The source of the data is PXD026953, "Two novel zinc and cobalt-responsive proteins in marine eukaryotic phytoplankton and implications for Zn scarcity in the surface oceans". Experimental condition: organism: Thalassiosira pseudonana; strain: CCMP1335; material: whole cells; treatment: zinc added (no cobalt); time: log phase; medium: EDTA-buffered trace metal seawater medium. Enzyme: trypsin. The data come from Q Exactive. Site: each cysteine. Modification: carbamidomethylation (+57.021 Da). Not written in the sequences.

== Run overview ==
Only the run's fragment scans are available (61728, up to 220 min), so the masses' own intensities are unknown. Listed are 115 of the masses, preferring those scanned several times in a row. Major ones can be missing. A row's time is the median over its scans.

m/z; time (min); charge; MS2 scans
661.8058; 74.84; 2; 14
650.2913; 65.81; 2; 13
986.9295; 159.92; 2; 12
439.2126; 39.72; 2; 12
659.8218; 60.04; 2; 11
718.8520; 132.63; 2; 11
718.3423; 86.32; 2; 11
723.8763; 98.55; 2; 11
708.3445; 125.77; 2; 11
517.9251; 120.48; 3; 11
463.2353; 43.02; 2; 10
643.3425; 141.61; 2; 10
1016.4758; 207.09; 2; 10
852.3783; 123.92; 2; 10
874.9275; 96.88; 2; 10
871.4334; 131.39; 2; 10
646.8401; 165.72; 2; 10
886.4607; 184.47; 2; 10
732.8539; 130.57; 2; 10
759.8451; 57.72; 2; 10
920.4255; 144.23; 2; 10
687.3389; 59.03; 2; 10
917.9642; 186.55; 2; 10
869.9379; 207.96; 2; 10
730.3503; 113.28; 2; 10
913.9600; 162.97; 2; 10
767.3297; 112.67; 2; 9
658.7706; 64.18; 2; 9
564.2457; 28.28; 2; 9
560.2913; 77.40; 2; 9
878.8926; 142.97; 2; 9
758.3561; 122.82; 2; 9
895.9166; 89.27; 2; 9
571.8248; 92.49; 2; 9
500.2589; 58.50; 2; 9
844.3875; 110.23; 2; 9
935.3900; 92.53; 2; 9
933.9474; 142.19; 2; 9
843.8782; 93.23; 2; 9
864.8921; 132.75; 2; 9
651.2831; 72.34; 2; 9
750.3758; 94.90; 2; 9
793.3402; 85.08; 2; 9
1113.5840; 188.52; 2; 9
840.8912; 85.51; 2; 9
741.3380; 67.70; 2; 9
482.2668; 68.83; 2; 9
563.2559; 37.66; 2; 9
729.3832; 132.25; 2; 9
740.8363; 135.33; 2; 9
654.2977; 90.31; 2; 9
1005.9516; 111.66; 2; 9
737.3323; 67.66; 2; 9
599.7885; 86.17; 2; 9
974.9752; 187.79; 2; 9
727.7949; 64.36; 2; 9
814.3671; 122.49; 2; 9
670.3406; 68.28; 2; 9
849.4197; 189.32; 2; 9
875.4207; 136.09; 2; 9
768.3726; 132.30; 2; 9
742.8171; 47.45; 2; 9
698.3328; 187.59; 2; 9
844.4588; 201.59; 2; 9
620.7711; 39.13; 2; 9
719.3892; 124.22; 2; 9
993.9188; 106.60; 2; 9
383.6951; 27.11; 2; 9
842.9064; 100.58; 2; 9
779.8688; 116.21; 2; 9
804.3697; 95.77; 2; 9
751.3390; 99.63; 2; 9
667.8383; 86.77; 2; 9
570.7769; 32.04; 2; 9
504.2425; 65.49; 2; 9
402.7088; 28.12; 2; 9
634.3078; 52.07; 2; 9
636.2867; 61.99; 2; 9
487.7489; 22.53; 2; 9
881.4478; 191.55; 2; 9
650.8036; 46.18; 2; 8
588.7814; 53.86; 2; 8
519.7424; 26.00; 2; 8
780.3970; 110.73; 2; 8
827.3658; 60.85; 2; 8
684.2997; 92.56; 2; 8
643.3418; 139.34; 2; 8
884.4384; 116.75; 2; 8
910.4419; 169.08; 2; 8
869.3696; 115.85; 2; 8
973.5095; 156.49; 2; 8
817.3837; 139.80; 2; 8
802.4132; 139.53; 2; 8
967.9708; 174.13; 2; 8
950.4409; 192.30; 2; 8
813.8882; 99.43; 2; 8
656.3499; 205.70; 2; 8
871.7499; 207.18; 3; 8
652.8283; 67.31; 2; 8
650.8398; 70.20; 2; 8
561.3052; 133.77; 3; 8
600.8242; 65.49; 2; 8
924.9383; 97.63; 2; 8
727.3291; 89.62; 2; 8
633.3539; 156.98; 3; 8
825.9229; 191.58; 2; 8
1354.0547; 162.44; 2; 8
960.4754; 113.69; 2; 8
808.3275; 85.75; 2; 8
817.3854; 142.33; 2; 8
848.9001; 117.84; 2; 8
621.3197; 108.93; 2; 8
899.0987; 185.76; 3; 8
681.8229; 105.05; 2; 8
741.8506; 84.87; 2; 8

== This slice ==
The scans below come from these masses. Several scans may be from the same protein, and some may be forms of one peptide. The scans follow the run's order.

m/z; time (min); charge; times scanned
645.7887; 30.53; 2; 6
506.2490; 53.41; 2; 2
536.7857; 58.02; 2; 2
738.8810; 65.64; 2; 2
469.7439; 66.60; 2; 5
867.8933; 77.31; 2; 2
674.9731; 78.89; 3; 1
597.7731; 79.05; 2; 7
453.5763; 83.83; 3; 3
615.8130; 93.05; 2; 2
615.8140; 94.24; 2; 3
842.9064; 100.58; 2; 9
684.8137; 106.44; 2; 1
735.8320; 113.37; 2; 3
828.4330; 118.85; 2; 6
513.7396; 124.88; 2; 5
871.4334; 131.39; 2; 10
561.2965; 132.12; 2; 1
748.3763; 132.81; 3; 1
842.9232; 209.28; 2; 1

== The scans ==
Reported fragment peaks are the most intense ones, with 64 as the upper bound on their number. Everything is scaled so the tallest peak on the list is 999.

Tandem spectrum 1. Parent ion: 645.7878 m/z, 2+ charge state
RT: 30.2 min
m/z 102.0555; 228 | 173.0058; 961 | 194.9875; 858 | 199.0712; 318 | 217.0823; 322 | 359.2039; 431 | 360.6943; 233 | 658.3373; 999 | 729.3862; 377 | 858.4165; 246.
Ranked matches: {"ESSEEAP[Oxidation]AETPK": "20%", "ESSEEAPAETP[Oxidation]K": "20%"}
Ions assigned (best match):
102.0555: a1+
199.0712: b2-H2O+
217.0823: b2+
658.3373: y6+
729.3862: y7+
858.4165: y8+

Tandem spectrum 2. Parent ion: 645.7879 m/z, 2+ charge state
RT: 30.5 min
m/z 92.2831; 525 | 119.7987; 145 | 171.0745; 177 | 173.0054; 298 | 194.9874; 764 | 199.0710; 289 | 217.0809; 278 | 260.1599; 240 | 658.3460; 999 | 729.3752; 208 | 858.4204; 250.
Ranked matches: {"ESSEEAPAETP[Oxidation]K": "40%"}
Ions assigned:
199.0710: b2-H2O+
217.0809: b2+
260.1599: y2+
658.3460: y6+
729.3752: y7+
858.4204: y8+

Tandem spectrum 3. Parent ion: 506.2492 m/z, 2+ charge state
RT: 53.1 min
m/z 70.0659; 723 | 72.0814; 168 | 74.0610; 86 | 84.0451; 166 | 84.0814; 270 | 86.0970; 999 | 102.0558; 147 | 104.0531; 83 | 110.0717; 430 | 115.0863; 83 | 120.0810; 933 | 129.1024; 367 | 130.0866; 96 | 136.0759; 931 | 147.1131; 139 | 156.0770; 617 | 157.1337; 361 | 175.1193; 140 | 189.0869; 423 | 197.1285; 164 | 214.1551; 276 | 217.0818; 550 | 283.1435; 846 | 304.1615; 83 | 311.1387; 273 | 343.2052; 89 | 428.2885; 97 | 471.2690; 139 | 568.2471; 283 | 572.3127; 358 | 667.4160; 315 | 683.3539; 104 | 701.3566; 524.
Ranked matches: {"FYETGAAPR": "99%"}
Ions assigned:
70.0659: Imm-P
74.0610: Imm-T
84.0451: Imm-E-H2O
102.0558: Imm-E
120.0810: Imm-F
136.0759: Imm-Y
175.1193: y1+
283.1435: a2+
311.1387: b2+
343.2052: y3+
471.2690: y5+
572.3127: y6+
683.3539: y7-H2O+
701.3566: y7+

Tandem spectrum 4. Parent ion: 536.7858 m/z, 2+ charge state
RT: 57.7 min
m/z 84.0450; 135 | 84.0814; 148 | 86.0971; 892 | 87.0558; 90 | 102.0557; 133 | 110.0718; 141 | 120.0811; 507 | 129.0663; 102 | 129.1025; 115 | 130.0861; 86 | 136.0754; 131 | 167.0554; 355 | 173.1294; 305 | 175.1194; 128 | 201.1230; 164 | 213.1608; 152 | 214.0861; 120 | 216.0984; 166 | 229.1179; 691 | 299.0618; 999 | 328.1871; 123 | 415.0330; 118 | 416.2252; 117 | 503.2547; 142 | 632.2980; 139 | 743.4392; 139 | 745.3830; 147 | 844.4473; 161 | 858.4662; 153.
Ranked matches: {"VEVIESPSGR": "99%"}
Ions assigned:
84.0450: Imm-E-H2O
86.0971: Imm-L/I
102.0557: Imm-E
175.1194: y1+
201.1230: a2+
229.1179: b2+
328.1871: b3+
416.2252: y4+
503.2547: y5+
632.2980: y6+
745.3830: y7+
844.4473: y8+

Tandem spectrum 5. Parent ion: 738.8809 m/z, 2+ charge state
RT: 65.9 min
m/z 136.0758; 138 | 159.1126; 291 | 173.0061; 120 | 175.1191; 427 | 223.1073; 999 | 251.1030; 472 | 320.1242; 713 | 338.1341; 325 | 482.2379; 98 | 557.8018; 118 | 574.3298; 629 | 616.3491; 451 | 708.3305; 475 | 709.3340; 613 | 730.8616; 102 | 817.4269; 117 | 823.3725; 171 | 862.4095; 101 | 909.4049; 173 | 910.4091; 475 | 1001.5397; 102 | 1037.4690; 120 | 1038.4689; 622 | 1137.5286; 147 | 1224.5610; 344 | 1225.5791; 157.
Ranked matches: not identified
Seems to contain ions of: SYSVQSNPEGSRY (2+), giving b2+ 251.1030, b3+ 338.1341, y4+ 482.2379, y6+ 708.3305, y8+ 909.4049, y9+ 1037.4690

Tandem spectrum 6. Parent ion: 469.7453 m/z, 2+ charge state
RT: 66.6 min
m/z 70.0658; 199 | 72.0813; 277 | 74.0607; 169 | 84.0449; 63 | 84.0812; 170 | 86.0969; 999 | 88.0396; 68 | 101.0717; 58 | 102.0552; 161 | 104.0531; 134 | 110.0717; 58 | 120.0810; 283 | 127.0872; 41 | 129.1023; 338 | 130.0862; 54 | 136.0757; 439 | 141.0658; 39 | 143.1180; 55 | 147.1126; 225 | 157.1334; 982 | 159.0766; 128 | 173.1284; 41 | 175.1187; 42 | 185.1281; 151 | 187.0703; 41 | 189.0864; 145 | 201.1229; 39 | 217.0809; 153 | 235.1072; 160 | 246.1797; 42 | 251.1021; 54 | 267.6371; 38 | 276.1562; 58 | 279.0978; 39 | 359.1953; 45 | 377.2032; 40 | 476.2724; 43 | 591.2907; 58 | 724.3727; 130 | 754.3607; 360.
Ranked matches: {"AIYDVTEK": "99%"}
Ions assigned:
72.0813: Imm-V
74.0607: Imm-T
84.0449: Imm-E-H2O
84.0812: Imm-K-NH3
86.0969: Imm-L/I
88.0396: Imm-D
102.0552: Imm-E
129.1023: y1-H2O+
130.0862: y1-NH3+
136.0757: Imm-Y
147.1126: y1+
157.1334: a2+
173.1284: internal-VT-CO
185.1281: b2+
201.1229: internal-VT
251.1021: internal-YD-CO
276.1562: y2+
279.0978: internal-YD
359.1953: y3-H2O+
377.2032: y3+
476.2724: y4+
591.2907: y5+
754.3607: y6+

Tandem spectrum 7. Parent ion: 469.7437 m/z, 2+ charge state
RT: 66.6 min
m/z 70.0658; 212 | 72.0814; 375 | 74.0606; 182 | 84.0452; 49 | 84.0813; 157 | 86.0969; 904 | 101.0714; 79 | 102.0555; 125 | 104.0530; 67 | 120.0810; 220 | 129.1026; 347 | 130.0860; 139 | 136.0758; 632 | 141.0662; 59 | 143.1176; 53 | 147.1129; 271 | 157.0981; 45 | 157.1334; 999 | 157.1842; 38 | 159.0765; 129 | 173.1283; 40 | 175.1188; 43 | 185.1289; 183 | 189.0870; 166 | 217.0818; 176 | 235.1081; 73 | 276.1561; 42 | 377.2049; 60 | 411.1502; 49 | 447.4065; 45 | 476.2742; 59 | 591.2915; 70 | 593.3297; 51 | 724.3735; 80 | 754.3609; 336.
Same precursor as scan 6 and at about the same time. Shared peaks include scan 6's b2+, y1+, y2+, y3+, y4+, y5+ and y6+.
Ranked matches: {"AIYDVTEK": "99%"}
Ions assigned:
72.0814: Imm-V
74.0606: Imm-T
84.0452: Imm-E-H2O
84.0813: Imm-K-NH3
86.0969: Imm-L/I
102.0555: Imm-E
129.1026: y1-H2O+
130.0860: y1-NH3+
136.0758: Imm-Y
147.1129: y1+
157.1334: a2+
185.1289: b2+
276.1561: y2+
377.2049: y3+
476.2742: y4+
591.2915: y5+
754.3609: y6+

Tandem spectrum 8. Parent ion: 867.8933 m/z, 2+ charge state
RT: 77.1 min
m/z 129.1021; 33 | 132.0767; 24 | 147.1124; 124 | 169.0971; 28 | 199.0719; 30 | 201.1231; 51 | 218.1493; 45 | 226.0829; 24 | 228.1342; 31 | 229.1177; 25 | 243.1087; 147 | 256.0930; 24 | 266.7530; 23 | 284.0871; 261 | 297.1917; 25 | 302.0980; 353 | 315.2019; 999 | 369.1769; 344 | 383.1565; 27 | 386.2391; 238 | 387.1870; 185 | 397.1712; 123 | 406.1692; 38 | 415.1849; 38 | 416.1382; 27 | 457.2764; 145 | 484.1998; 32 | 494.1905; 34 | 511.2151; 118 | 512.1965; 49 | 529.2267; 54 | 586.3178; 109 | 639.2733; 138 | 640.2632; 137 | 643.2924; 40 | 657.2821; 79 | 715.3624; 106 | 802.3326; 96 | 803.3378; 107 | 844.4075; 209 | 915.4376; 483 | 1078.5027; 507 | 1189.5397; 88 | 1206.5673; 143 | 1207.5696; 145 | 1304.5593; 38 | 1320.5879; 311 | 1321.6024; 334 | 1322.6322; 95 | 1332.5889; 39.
Ranked matches: {"EGDINQYAEEEAAPAK": "99%"}
Ions assigned:
129.1021: y1-H2O+
147.1124: y1+
169.0971: internal-AP
201.1231: y2-NH3+
218.1493: y2+
228.1342: internal-IN
229.1177: internal-DI
243.1087: internal-NQ
284.0871: b3-H2O+
297.1917: y3-H2O+
302.0980: b3+
315.2019: y3+
369.1769: internal-EAAP
386.2391: y4+
387.1870: a4+
397.1712: b4-H2O+
406.1692: internal-NQY
415.1849: b4+
457.2764: y5+
511.2151: b5-H2O+
512.1965: b5-NH3+
529.2267: b5+
586.3178: y6+
639.2733: b6-H2O+
657.2821: b6+
715.3624: y7+
802.3326: b7-H2O+
844.4075: y8+
915.4376: y9+
1078.5027: y10+
1189.5397: y11-NH3+
1206.5673: y11+
1207.5696: y11+ iso1

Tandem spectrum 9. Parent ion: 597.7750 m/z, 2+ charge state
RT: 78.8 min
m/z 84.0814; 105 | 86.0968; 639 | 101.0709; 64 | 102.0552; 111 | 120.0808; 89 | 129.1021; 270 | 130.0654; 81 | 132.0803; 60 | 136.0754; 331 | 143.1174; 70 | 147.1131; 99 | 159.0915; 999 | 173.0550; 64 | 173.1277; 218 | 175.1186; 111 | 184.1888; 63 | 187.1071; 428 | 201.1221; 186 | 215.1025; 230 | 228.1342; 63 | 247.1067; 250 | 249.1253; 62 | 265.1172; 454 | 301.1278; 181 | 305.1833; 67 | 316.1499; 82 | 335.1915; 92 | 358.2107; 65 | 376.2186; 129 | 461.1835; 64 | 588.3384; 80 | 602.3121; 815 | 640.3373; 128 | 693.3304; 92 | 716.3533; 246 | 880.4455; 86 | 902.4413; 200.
Ranked matches: {"EYWNPEATGK": "99%"}
Ions assigned:
84.0814: Imm-K-NH3
102.0552: a1+
129.1021: y1-H2O+
136.0754: Imm-Y
147.1131: y1+
159.0915: Imm-W
187.1071: y2-NH3+
265.1172: a2+
301.1278: internal-WN
305.1833: y3+
358.2107: y4-H2O+
376.2186: y4+
461.1835: b3-H2O+
602.3121: y6+
716.3533: y7+
902.4413: y8+

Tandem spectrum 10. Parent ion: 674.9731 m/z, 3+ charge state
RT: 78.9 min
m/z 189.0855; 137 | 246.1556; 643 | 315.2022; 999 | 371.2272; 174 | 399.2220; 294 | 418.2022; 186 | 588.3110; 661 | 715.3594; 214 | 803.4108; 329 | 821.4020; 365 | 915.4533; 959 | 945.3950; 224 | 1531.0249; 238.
Relative to scan 8, this peptide measures about 288.13 Da heavier. The peaks in common include scan 8's y3+, y7+ and y9+. Shifted by that mass: scan 8's b6+ to 945.3950 (b8+ here).
Ranked matches: {"CKEGDINQYAEEEAAPAK": "60%"}
Ions assigned:
315.2022: y3+
715.3594: y7+
915.4533: y9+
945.3950: b8+

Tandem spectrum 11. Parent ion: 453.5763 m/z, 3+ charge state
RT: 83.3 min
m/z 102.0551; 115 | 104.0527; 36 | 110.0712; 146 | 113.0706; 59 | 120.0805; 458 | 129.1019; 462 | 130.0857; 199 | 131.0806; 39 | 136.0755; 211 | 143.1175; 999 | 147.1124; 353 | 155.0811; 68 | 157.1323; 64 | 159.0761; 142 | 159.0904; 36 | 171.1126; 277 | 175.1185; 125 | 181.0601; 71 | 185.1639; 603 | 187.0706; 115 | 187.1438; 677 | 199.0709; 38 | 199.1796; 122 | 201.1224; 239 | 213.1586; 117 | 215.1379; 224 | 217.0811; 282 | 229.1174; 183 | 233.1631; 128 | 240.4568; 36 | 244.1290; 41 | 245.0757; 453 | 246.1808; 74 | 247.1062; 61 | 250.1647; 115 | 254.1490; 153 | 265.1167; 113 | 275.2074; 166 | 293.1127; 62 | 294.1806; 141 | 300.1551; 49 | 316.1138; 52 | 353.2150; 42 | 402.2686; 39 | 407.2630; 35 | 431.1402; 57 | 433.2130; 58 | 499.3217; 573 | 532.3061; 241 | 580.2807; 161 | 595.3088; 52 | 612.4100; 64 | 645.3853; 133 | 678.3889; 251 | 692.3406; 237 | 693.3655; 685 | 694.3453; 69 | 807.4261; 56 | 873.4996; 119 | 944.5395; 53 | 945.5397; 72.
Ranked matches: {"AVDEADLLAADKK": "99%"}
Ions assigned:
102.0551: Imm-E
129.1019: y1-H2O+
130.0857: y1-NH3+
143.1175: a2+
147.1124: y1+
171.1126: b2+
275.2074: y2+
300.1551: internal-ADL
316.1138: internal-DEA
431.1402: internal-DEAD
532.3061: y5+
645.3853: y6+
873.4996: y8+
944.5395: y9+

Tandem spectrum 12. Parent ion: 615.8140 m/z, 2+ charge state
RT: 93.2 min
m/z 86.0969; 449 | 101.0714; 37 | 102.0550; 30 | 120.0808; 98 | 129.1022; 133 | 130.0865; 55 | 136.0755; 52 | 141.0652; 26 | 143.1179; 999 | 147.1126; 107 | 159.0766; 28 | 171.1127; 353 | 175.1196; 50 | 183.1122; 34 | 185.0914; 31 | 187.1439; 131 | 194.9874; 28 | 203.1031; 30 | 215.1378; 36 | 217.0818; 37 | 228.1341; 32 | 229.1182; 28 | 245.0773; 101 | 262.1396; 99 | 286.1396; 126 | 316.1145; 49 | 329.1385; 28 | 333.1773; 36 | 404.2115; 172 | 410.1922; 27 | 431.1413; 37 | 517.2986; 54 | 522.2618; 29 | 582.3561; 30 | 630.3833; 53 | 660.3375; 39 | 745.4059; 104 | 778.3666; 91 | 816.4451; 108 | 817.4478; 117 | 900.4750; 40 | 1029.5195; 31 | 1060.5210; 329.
Compared with scan 11, this peptide measures about 128.09 Da lighter. The peaks in common include scan 11's b2+ and y1+. Moved by the same mass: scan 11's y5+ to 404.2115 (y4+ here), y6+ to 517.2986 (y5+ here), y8+ to 745.4059 (y7+ here), y9+ to 816.4451 (y8+ here).
Ranked matches: {"AVDEADLLAADK": "99%"}
Ions assigned:
86.0969: Imm-L/I
102.0550: Imm-E
129.1022: y1-H2O+
130.0865: y1-NH3+
143.1179: a2+
147.1126: y1+
171.1127: b2+
217.0818: internal-DE-CO
229.1182: internal-DL
245.0773: internal-DE
262.1396: y2+
286.1396: b3+
316.1145: internal-DEA
333.1773: y3+
404.2115: y4+
431.1413: internal-DEAD
517.2986: y5+
630.3833: y6+
745.4059: y7+
816.4451: y8+
1060.5210: y10+

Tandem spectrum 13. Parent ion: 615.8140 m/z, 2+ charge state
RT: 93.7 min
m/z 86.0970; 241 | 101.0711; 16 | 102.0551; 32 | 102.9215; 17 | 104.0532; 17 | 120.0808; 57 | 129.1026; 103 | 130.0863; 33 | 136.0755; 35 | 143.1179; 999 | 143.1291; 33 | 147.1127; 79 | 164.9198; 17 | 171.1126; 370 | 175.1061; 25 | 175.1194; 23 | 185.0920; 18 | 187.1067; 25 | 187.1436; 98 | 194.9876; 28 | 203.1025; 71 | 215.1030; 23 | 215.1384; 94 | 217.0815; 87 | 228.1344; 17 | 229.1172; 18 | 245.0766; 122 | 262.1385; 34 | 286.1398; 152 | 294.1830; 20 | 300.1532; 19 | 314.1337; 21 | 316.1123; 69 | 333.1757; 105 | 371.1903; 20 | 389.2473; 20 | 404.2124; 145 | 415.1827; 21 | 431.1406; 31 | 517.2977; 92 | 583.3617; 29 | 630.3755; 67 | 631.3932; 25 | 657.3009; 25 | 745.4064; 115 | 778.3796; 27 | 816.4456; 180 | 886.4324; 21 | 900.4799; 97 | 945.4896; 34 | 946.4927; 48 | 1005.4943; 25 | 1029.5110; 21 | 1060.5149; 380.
Same precursor as scan 12. The peaks in common include scan 12's y2+, y3+, y4+, y5+, y6+, y7+, y8+ and y10+.
Ranked matches: {"AVDEADLLAADK": "99%"}
Ions assigned:
86.0970: Imm-L/I
102.0551: Imm-E
129.1026: y1-H2O+
130.0863: y1-NH3+
143.1179: a2+
147.1127: y1+
171.1126: b2+
187.1067: internal-VD-CO
215.1030: internal-VD
217.0815: internal-DE-CO
229.1172: internal-DL
245.0766: internal-DE
262.1385: y2+
286.1398: b3+
300.1532: internal-ADL
316.1123: internal-DEA
333.1757: y3+
371.1903: internal-LAAD
404.2124: y4+
415.1827: b4+
431.1406: internal-DEAD
517.2977: y5+
630.3755: y6+
745.4064: y7+
816.4456: y8+
945.4896: y9+
1060.5149: y10+

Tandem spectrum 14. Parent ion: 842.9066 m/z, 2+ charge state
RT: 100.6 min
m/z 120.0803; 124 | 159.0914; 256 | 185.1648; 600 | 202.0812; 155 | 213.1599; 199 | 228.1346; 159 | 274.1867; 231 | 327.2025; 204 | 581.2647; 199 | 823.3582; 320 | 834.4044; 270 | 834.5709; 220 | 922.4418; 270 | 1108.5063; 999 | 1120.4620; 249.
Ranked matches: {"VLNSYWVNQDATM[Oxidation]K": "90%"}
Ions assigned:
159.0914: Imm-W
185.1648: a2+
202.0812: internal-NS
213.1599: b2+
228.1346: internal-LN
327.2025: b3+
581.2647: y5+
823.3582: y7+
834.4044: parent-NH3++
922.4418: y8+
1108.5063: y9+

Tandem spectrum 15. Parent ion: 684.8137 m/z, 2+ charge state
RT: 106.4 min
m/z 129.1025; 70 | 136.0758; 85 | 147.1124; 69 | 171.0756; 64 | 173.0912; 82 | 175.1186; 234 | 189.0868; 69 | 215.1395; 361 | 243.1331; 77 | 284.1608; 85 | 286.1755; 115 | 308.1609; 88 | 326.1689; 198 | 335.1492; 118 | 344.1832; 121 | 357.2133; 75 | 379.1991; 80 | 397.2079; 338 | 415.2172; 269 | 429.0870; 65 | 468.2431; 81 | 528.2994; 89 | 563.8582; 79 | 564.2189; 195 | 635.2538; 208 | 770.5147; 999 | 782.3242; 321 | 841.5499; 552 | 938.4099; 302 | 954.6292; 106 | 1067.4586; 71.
Ranked matches: {"TSIEGVFAGGDCR": "99%"}
Ions assigned:
171.0756: b2-H2O+
175.1186: y1+
189.0868: b2+
284.1608: b3-H2O+
335.1492: y2+
564.2189: y5+
635.2538: y6+
782.3242: y7+
938.4099: y9+
1067.4586: y10+

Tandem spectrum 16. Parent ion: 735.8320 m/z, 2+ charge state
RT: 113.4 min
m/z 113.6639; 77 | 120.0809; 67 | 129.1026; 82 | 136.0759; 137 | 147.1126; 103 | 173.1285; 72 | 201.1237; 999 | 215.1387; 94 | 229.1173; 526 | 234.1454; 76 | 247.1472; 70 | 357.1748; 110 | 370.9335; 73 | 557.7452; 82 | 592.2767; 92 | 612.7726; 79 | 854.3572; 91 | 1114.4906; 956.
Ranked matches: {"DLQPYFDECGVK": "90%"}
Ions assigned:
120.0809: Imm-F
129.1026: y1-H2O+
136.0759: Imm-Y
147.1126: y1+
201.1237: a2+
229.1173: b2+
357.1748: b3+
557.7452: y9++
592.2767: y5+
612.7726: y10-H2O++
854.3572: y7+
1114.4906: y9+

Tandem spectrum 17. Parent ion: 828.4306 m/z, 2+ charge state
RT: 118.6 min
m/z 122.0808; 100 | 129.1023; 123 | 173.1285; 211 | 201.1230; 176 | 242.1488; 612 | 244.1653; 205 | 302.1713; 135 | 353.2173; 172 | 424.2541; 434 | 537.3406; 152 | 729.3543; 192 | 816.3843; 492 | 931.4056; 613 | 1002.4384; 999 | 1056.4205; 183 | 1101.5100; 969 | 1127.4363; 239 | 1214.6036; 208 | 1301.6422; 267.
Ranked matches: {"IGALSIVADSPEEAQR": "99%"}
Ions assigned:
173.1285: internal-LS-CO
201.1230: internal-LS
242.1488: b3+
424.2541: b5-H2O+
537.3406: b6-H2O+
729.3543: y6+
816.3843: y7+
931.4056: y8+
1002.4384: y9+
1101.5100: y10+
1214.6036: y11+
1301.6422: y12+

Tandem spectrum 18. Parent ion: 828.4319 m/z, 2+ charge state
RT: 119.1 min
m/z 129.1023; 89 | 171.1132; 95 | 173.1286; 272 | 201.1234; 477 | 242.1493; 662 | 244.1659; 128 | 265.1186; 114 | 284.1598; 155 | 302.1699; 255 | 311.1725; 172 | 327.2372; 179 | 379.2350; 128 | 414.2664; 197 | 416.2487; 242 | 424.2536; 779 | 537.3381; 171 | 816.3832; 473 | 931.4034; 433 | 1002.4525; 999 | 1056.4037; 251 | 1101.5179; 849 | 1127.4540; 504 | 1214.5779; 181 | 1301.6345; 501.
The same precursor as scan 17. The peaks in common include scan 17's b3+, y7+, y8+, y9+, y10+ and y12+.
Ranked matches: {"IGALSIVADSPEEAQR": "99%"}
Ions assigned:
171.1132: b2+
173.1286: internal-LS-CO
201.1234: internal-LS
242.1493: b3+
424.2536: b5-H2O+
537.3381: b6-H2O+
816.3832: y7+
931.4034: y8+
1002.4525: y9+
1101.5179: y10+
1301.6345: y12+

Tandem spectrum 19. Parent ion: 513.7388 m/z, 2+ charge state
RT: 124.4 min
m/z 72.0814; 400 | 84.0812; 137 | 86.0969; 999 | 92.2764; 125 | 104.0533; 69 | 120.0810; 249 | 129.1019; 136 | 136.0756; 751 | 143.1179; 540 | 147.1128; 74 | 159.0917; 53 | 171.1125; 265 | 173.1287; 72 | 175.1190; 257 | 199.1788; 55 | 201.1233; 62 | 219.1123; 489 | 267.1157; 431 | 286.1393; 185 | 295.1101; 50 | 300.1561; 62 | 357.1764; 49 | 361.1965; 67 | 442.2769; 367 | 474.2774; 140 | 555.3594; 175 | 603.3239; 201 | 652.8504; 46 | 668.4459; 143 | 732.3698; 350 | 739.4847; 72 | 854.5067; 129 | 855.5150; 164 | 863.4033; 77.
Ranked matches: {"YMEELWR": "99%"}
Ions assigned:
86.0969: Imm-L/I
104.0533: Imm-M
136.0756: Imm-Y
159.0917: Imm-W
175.1190: y1+
267.1157: a2+
295.1101: b2+
361.1965: y2+
474.2774: y3+
603.3239: y4+
732.3698: y5+
863.4033: y6+
Probably co-isolated: AVDALIPIGR (2+), giving b2+ 171.1125, b3+ 286.1393, b4+ 357.1764, y4+ 442.2769, y5+ 555.3594, y6+ 668.4459, y7+ 739.4847, y8+ 854.5067

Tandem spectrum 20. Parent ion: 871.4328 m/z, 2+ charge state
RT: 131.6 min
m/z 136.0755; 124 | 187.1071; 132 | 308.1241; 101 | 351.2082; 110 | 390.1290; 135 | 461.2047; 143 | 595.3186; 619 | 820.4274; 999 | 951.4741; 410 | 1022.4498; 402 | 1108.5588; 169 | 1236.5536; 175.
Ranked matches: {"SVTNFELMPQPPPER": "90%"}
Ions assigned:
187.1071: b2+
595.3186: y5+
820.4274: y7+
951.4741: y8+

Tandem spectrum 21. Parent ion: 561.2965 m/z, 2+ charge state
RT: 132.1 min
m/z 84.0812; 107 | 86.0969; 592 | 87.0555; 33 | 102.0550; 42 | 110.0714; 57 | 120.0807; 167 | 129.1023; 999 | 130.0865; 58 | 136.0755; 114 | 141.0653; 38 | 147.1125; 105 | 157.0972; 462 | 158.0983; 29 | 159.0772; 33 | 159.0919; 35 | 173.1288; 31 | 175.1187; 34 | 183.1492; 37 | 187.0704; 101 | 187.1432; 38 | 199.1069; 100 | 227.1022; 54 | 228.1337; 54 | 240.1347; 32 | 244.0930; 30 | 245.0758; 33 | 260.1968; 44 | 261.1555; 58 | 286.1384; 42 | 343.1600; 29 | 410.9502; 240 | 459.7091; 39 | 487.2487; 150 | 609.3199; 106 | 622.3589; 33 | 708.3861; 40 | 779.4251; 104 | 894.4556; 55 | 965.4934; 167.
Ranked matches: {"GVADAVDAYLK": "99%"}
Ions assigned:
84.0812: Imm-K-NH3
86.0969: Imm-L/I
129.1023: a2+
130.0865: y1-NH3+
136.0755: Imm-Y
147.1125: y1+
157.0972: b2+
158.0983: b2+ iso1
159.0772: internal-AD-CO
187.0704: internal-AD
228.1337: b3+
260.1968: y2+
286.1384: internal-VAD
343.1600: b4+
609.3199: y5+
708.3861: y6+
779.4251: y7+
894.4556: y8+
965.4934: y9+

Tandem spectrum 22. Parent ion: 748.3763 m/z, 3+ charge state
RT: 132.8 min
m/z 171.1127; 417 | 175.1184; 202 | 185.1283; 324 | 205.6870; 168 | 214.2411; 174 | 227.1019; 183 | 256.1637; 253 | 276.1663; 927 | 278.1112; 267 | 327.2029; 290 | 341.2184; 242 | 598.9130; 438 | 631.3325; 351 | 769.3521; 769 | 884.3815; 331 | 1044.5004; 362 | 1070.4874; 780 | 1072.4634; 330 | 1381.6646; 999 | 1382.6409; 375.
Ranked matches: {"GLLGYETKPLVSTDYTNDTR": "90%"}
Ions assigned:
171.1127: b2+
175.1184: y1+
276.1663: y2+
327.2029: internal-TKP
341.2184: b4+
769.3521: y6+
884.3815: y7+
1072.4634: y9+
1381.6646: y12+

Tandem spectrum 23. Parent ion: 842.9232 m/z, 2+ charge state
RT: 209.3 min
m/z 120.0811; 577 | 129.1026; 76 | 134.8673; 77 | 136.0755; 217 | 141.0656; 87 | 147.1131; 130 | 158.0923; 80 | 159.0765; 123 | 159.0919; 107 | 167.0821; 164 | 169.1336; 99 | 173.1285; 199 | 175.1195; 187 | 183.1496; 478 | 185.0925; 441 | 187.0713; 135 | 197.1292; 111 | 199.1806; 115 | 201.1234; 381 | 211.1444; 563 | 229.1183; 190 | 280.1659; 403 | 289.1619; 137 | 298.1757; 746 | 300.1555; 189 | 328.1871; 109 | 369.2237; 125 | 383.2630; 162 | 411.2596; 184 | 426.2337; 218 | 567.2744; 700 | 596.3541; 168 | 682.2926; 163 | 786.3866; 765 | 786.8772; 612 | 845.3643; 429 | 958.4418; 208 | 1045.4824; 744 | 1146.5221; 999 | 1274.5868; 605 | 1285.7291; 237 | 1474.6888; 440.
Ranked matches: {"IPSLQTSLYDMFGGR": "99%"}
Ions assigned:
120.0811: Imm-F
136.0755: Imm-Y
158.0923: y1-NH3+
167.0821: internal-PS-H2O
173.1285: internal-SL-CO
175.1195: y1+
183.1496: a2+
185.0925: internal-PS
201.1234: internal-SL
211.1444: b2+
280.1659: b3-H2O+
289.1619: y3+
298.1757: b3+
383.2630: a4+
411.2596: b4+
426.2337: internal-PSLQ
567.2744: y5+
682.2926: y6+
786.3866: y14++
845.3643: y7+
958.4418: y8+
1045.4824: y9+
1146.5221: y10+
1274.5868: y11+
1474.6888: y13+

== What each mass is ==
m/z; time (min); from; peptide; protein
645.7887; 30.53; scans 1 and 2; ESSEEAPAETP[Oxidation]K (only a guess); Nucleolar protein 56 (B8BS21), if the peptide is right
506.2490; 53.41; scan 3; FYETGAAPR; Nucleolar protein 56 (B8BS21)
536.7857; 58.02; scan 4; VEVIESPSGR; Heat shock protein, HSP70, hsc70 (B8C1V0)
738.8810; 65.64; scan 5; unknown; -
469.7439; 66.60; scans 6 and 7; AIYDVTEK; Aspartate aminotransferase (B5YN39)
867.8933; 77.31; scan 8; EGDINQYAEEEAAPAK; Urea transporter (B8C8U3)
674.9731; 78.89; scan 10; CKEGDINQYAEEEAAPAK (uncertain); Urea transporter (B8C8U3), if the peptide is right
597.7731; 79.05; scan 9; EYWNPEATGK; Urea transporter (B8C8U3)
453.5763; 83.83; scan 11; AVDEADLLAADKK; Rpl27
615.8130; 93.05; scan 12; AVDEADLLAADK; Rpl27
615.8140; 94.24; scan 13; AVDEADLLAADK; Rpl27
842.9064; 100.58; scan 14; VLNSYWVNQDATM[Oxidation]K; RL15
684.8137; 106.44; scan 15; TSIEGVFAGGDCR; gltD
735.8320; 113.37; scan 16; DLQPYFDECGVK; GAPD2
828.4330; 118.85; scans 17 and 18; IGALSIVADSPEEAQR; Aspartate aminotransferase (B5YN39)
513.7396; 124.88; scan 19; YMEELWR; RL15
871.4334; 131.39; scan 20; SVTNFELMPQPPPER; gltD
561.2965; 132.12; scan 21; GVADAVDAYLK; gltD
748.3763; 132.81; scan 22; GLLGYETKPLVSTDYTNDTR; GAPD2
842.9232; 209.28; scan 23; IPSLQTSLYDMFGGR; Heat shock protein, HSP70, hsc70 (B8C1V0)

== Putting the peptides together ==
- Scans 4 and 23: 2 peptides of Heat shock protein, HSP70, hsc70 (HSP70_3, B8C1V0, Thalassiosira pseudonana). These scans cover residues 28-37 and 357-371 of its 624 residues.
- Scans 6, 7, 17 and 18: 2 peptides of Aspartate aminotransferase (AAT1_2, B5YN39, Thalassiosira pseudonana). These scans cover residues 272-287 and 408-415 of its 416 residues.
- Scans 8 and 9: 2 peptides of Urea transporter (THAPSDRAFT_24250, B8C8U3, Thalassiosira pseudonana). These scans cover residues 431-440 and 678-693 of its 716 residues. Scan 10 may belong here too.
- Scans 11, 12 and 13: 2 peptides of 60S subunit ribosomal protein L27 (Rpl27, B8CDJ9, Thalassiosira pseudonana). These scans cover residues 94-106 of its 145 residues.
- Scans 14 and 19: 2 peptides of Ribosomal protein L15 (RL15, B8BS57, Thalassiosira pseudonana). These scans cover residues 6-12 and 115-128 of its 205 residues.
- Scans 15, 20 and 21: 3 peptides of Glutamate synthase (gltD, B8C4A8, Thalassiosira pseudonana). These scans cover residues 272-286, 400-412 and 427-437 of its 463 residues.
- Scans 16 and 22: 2 peptides of Glyceraldehyde-3-phosphate dehydrogenase (GAPD2, B8C783, Thalassiosira pseudonana). These scans cover residues 106-117 and 279-298 of its 353 residues.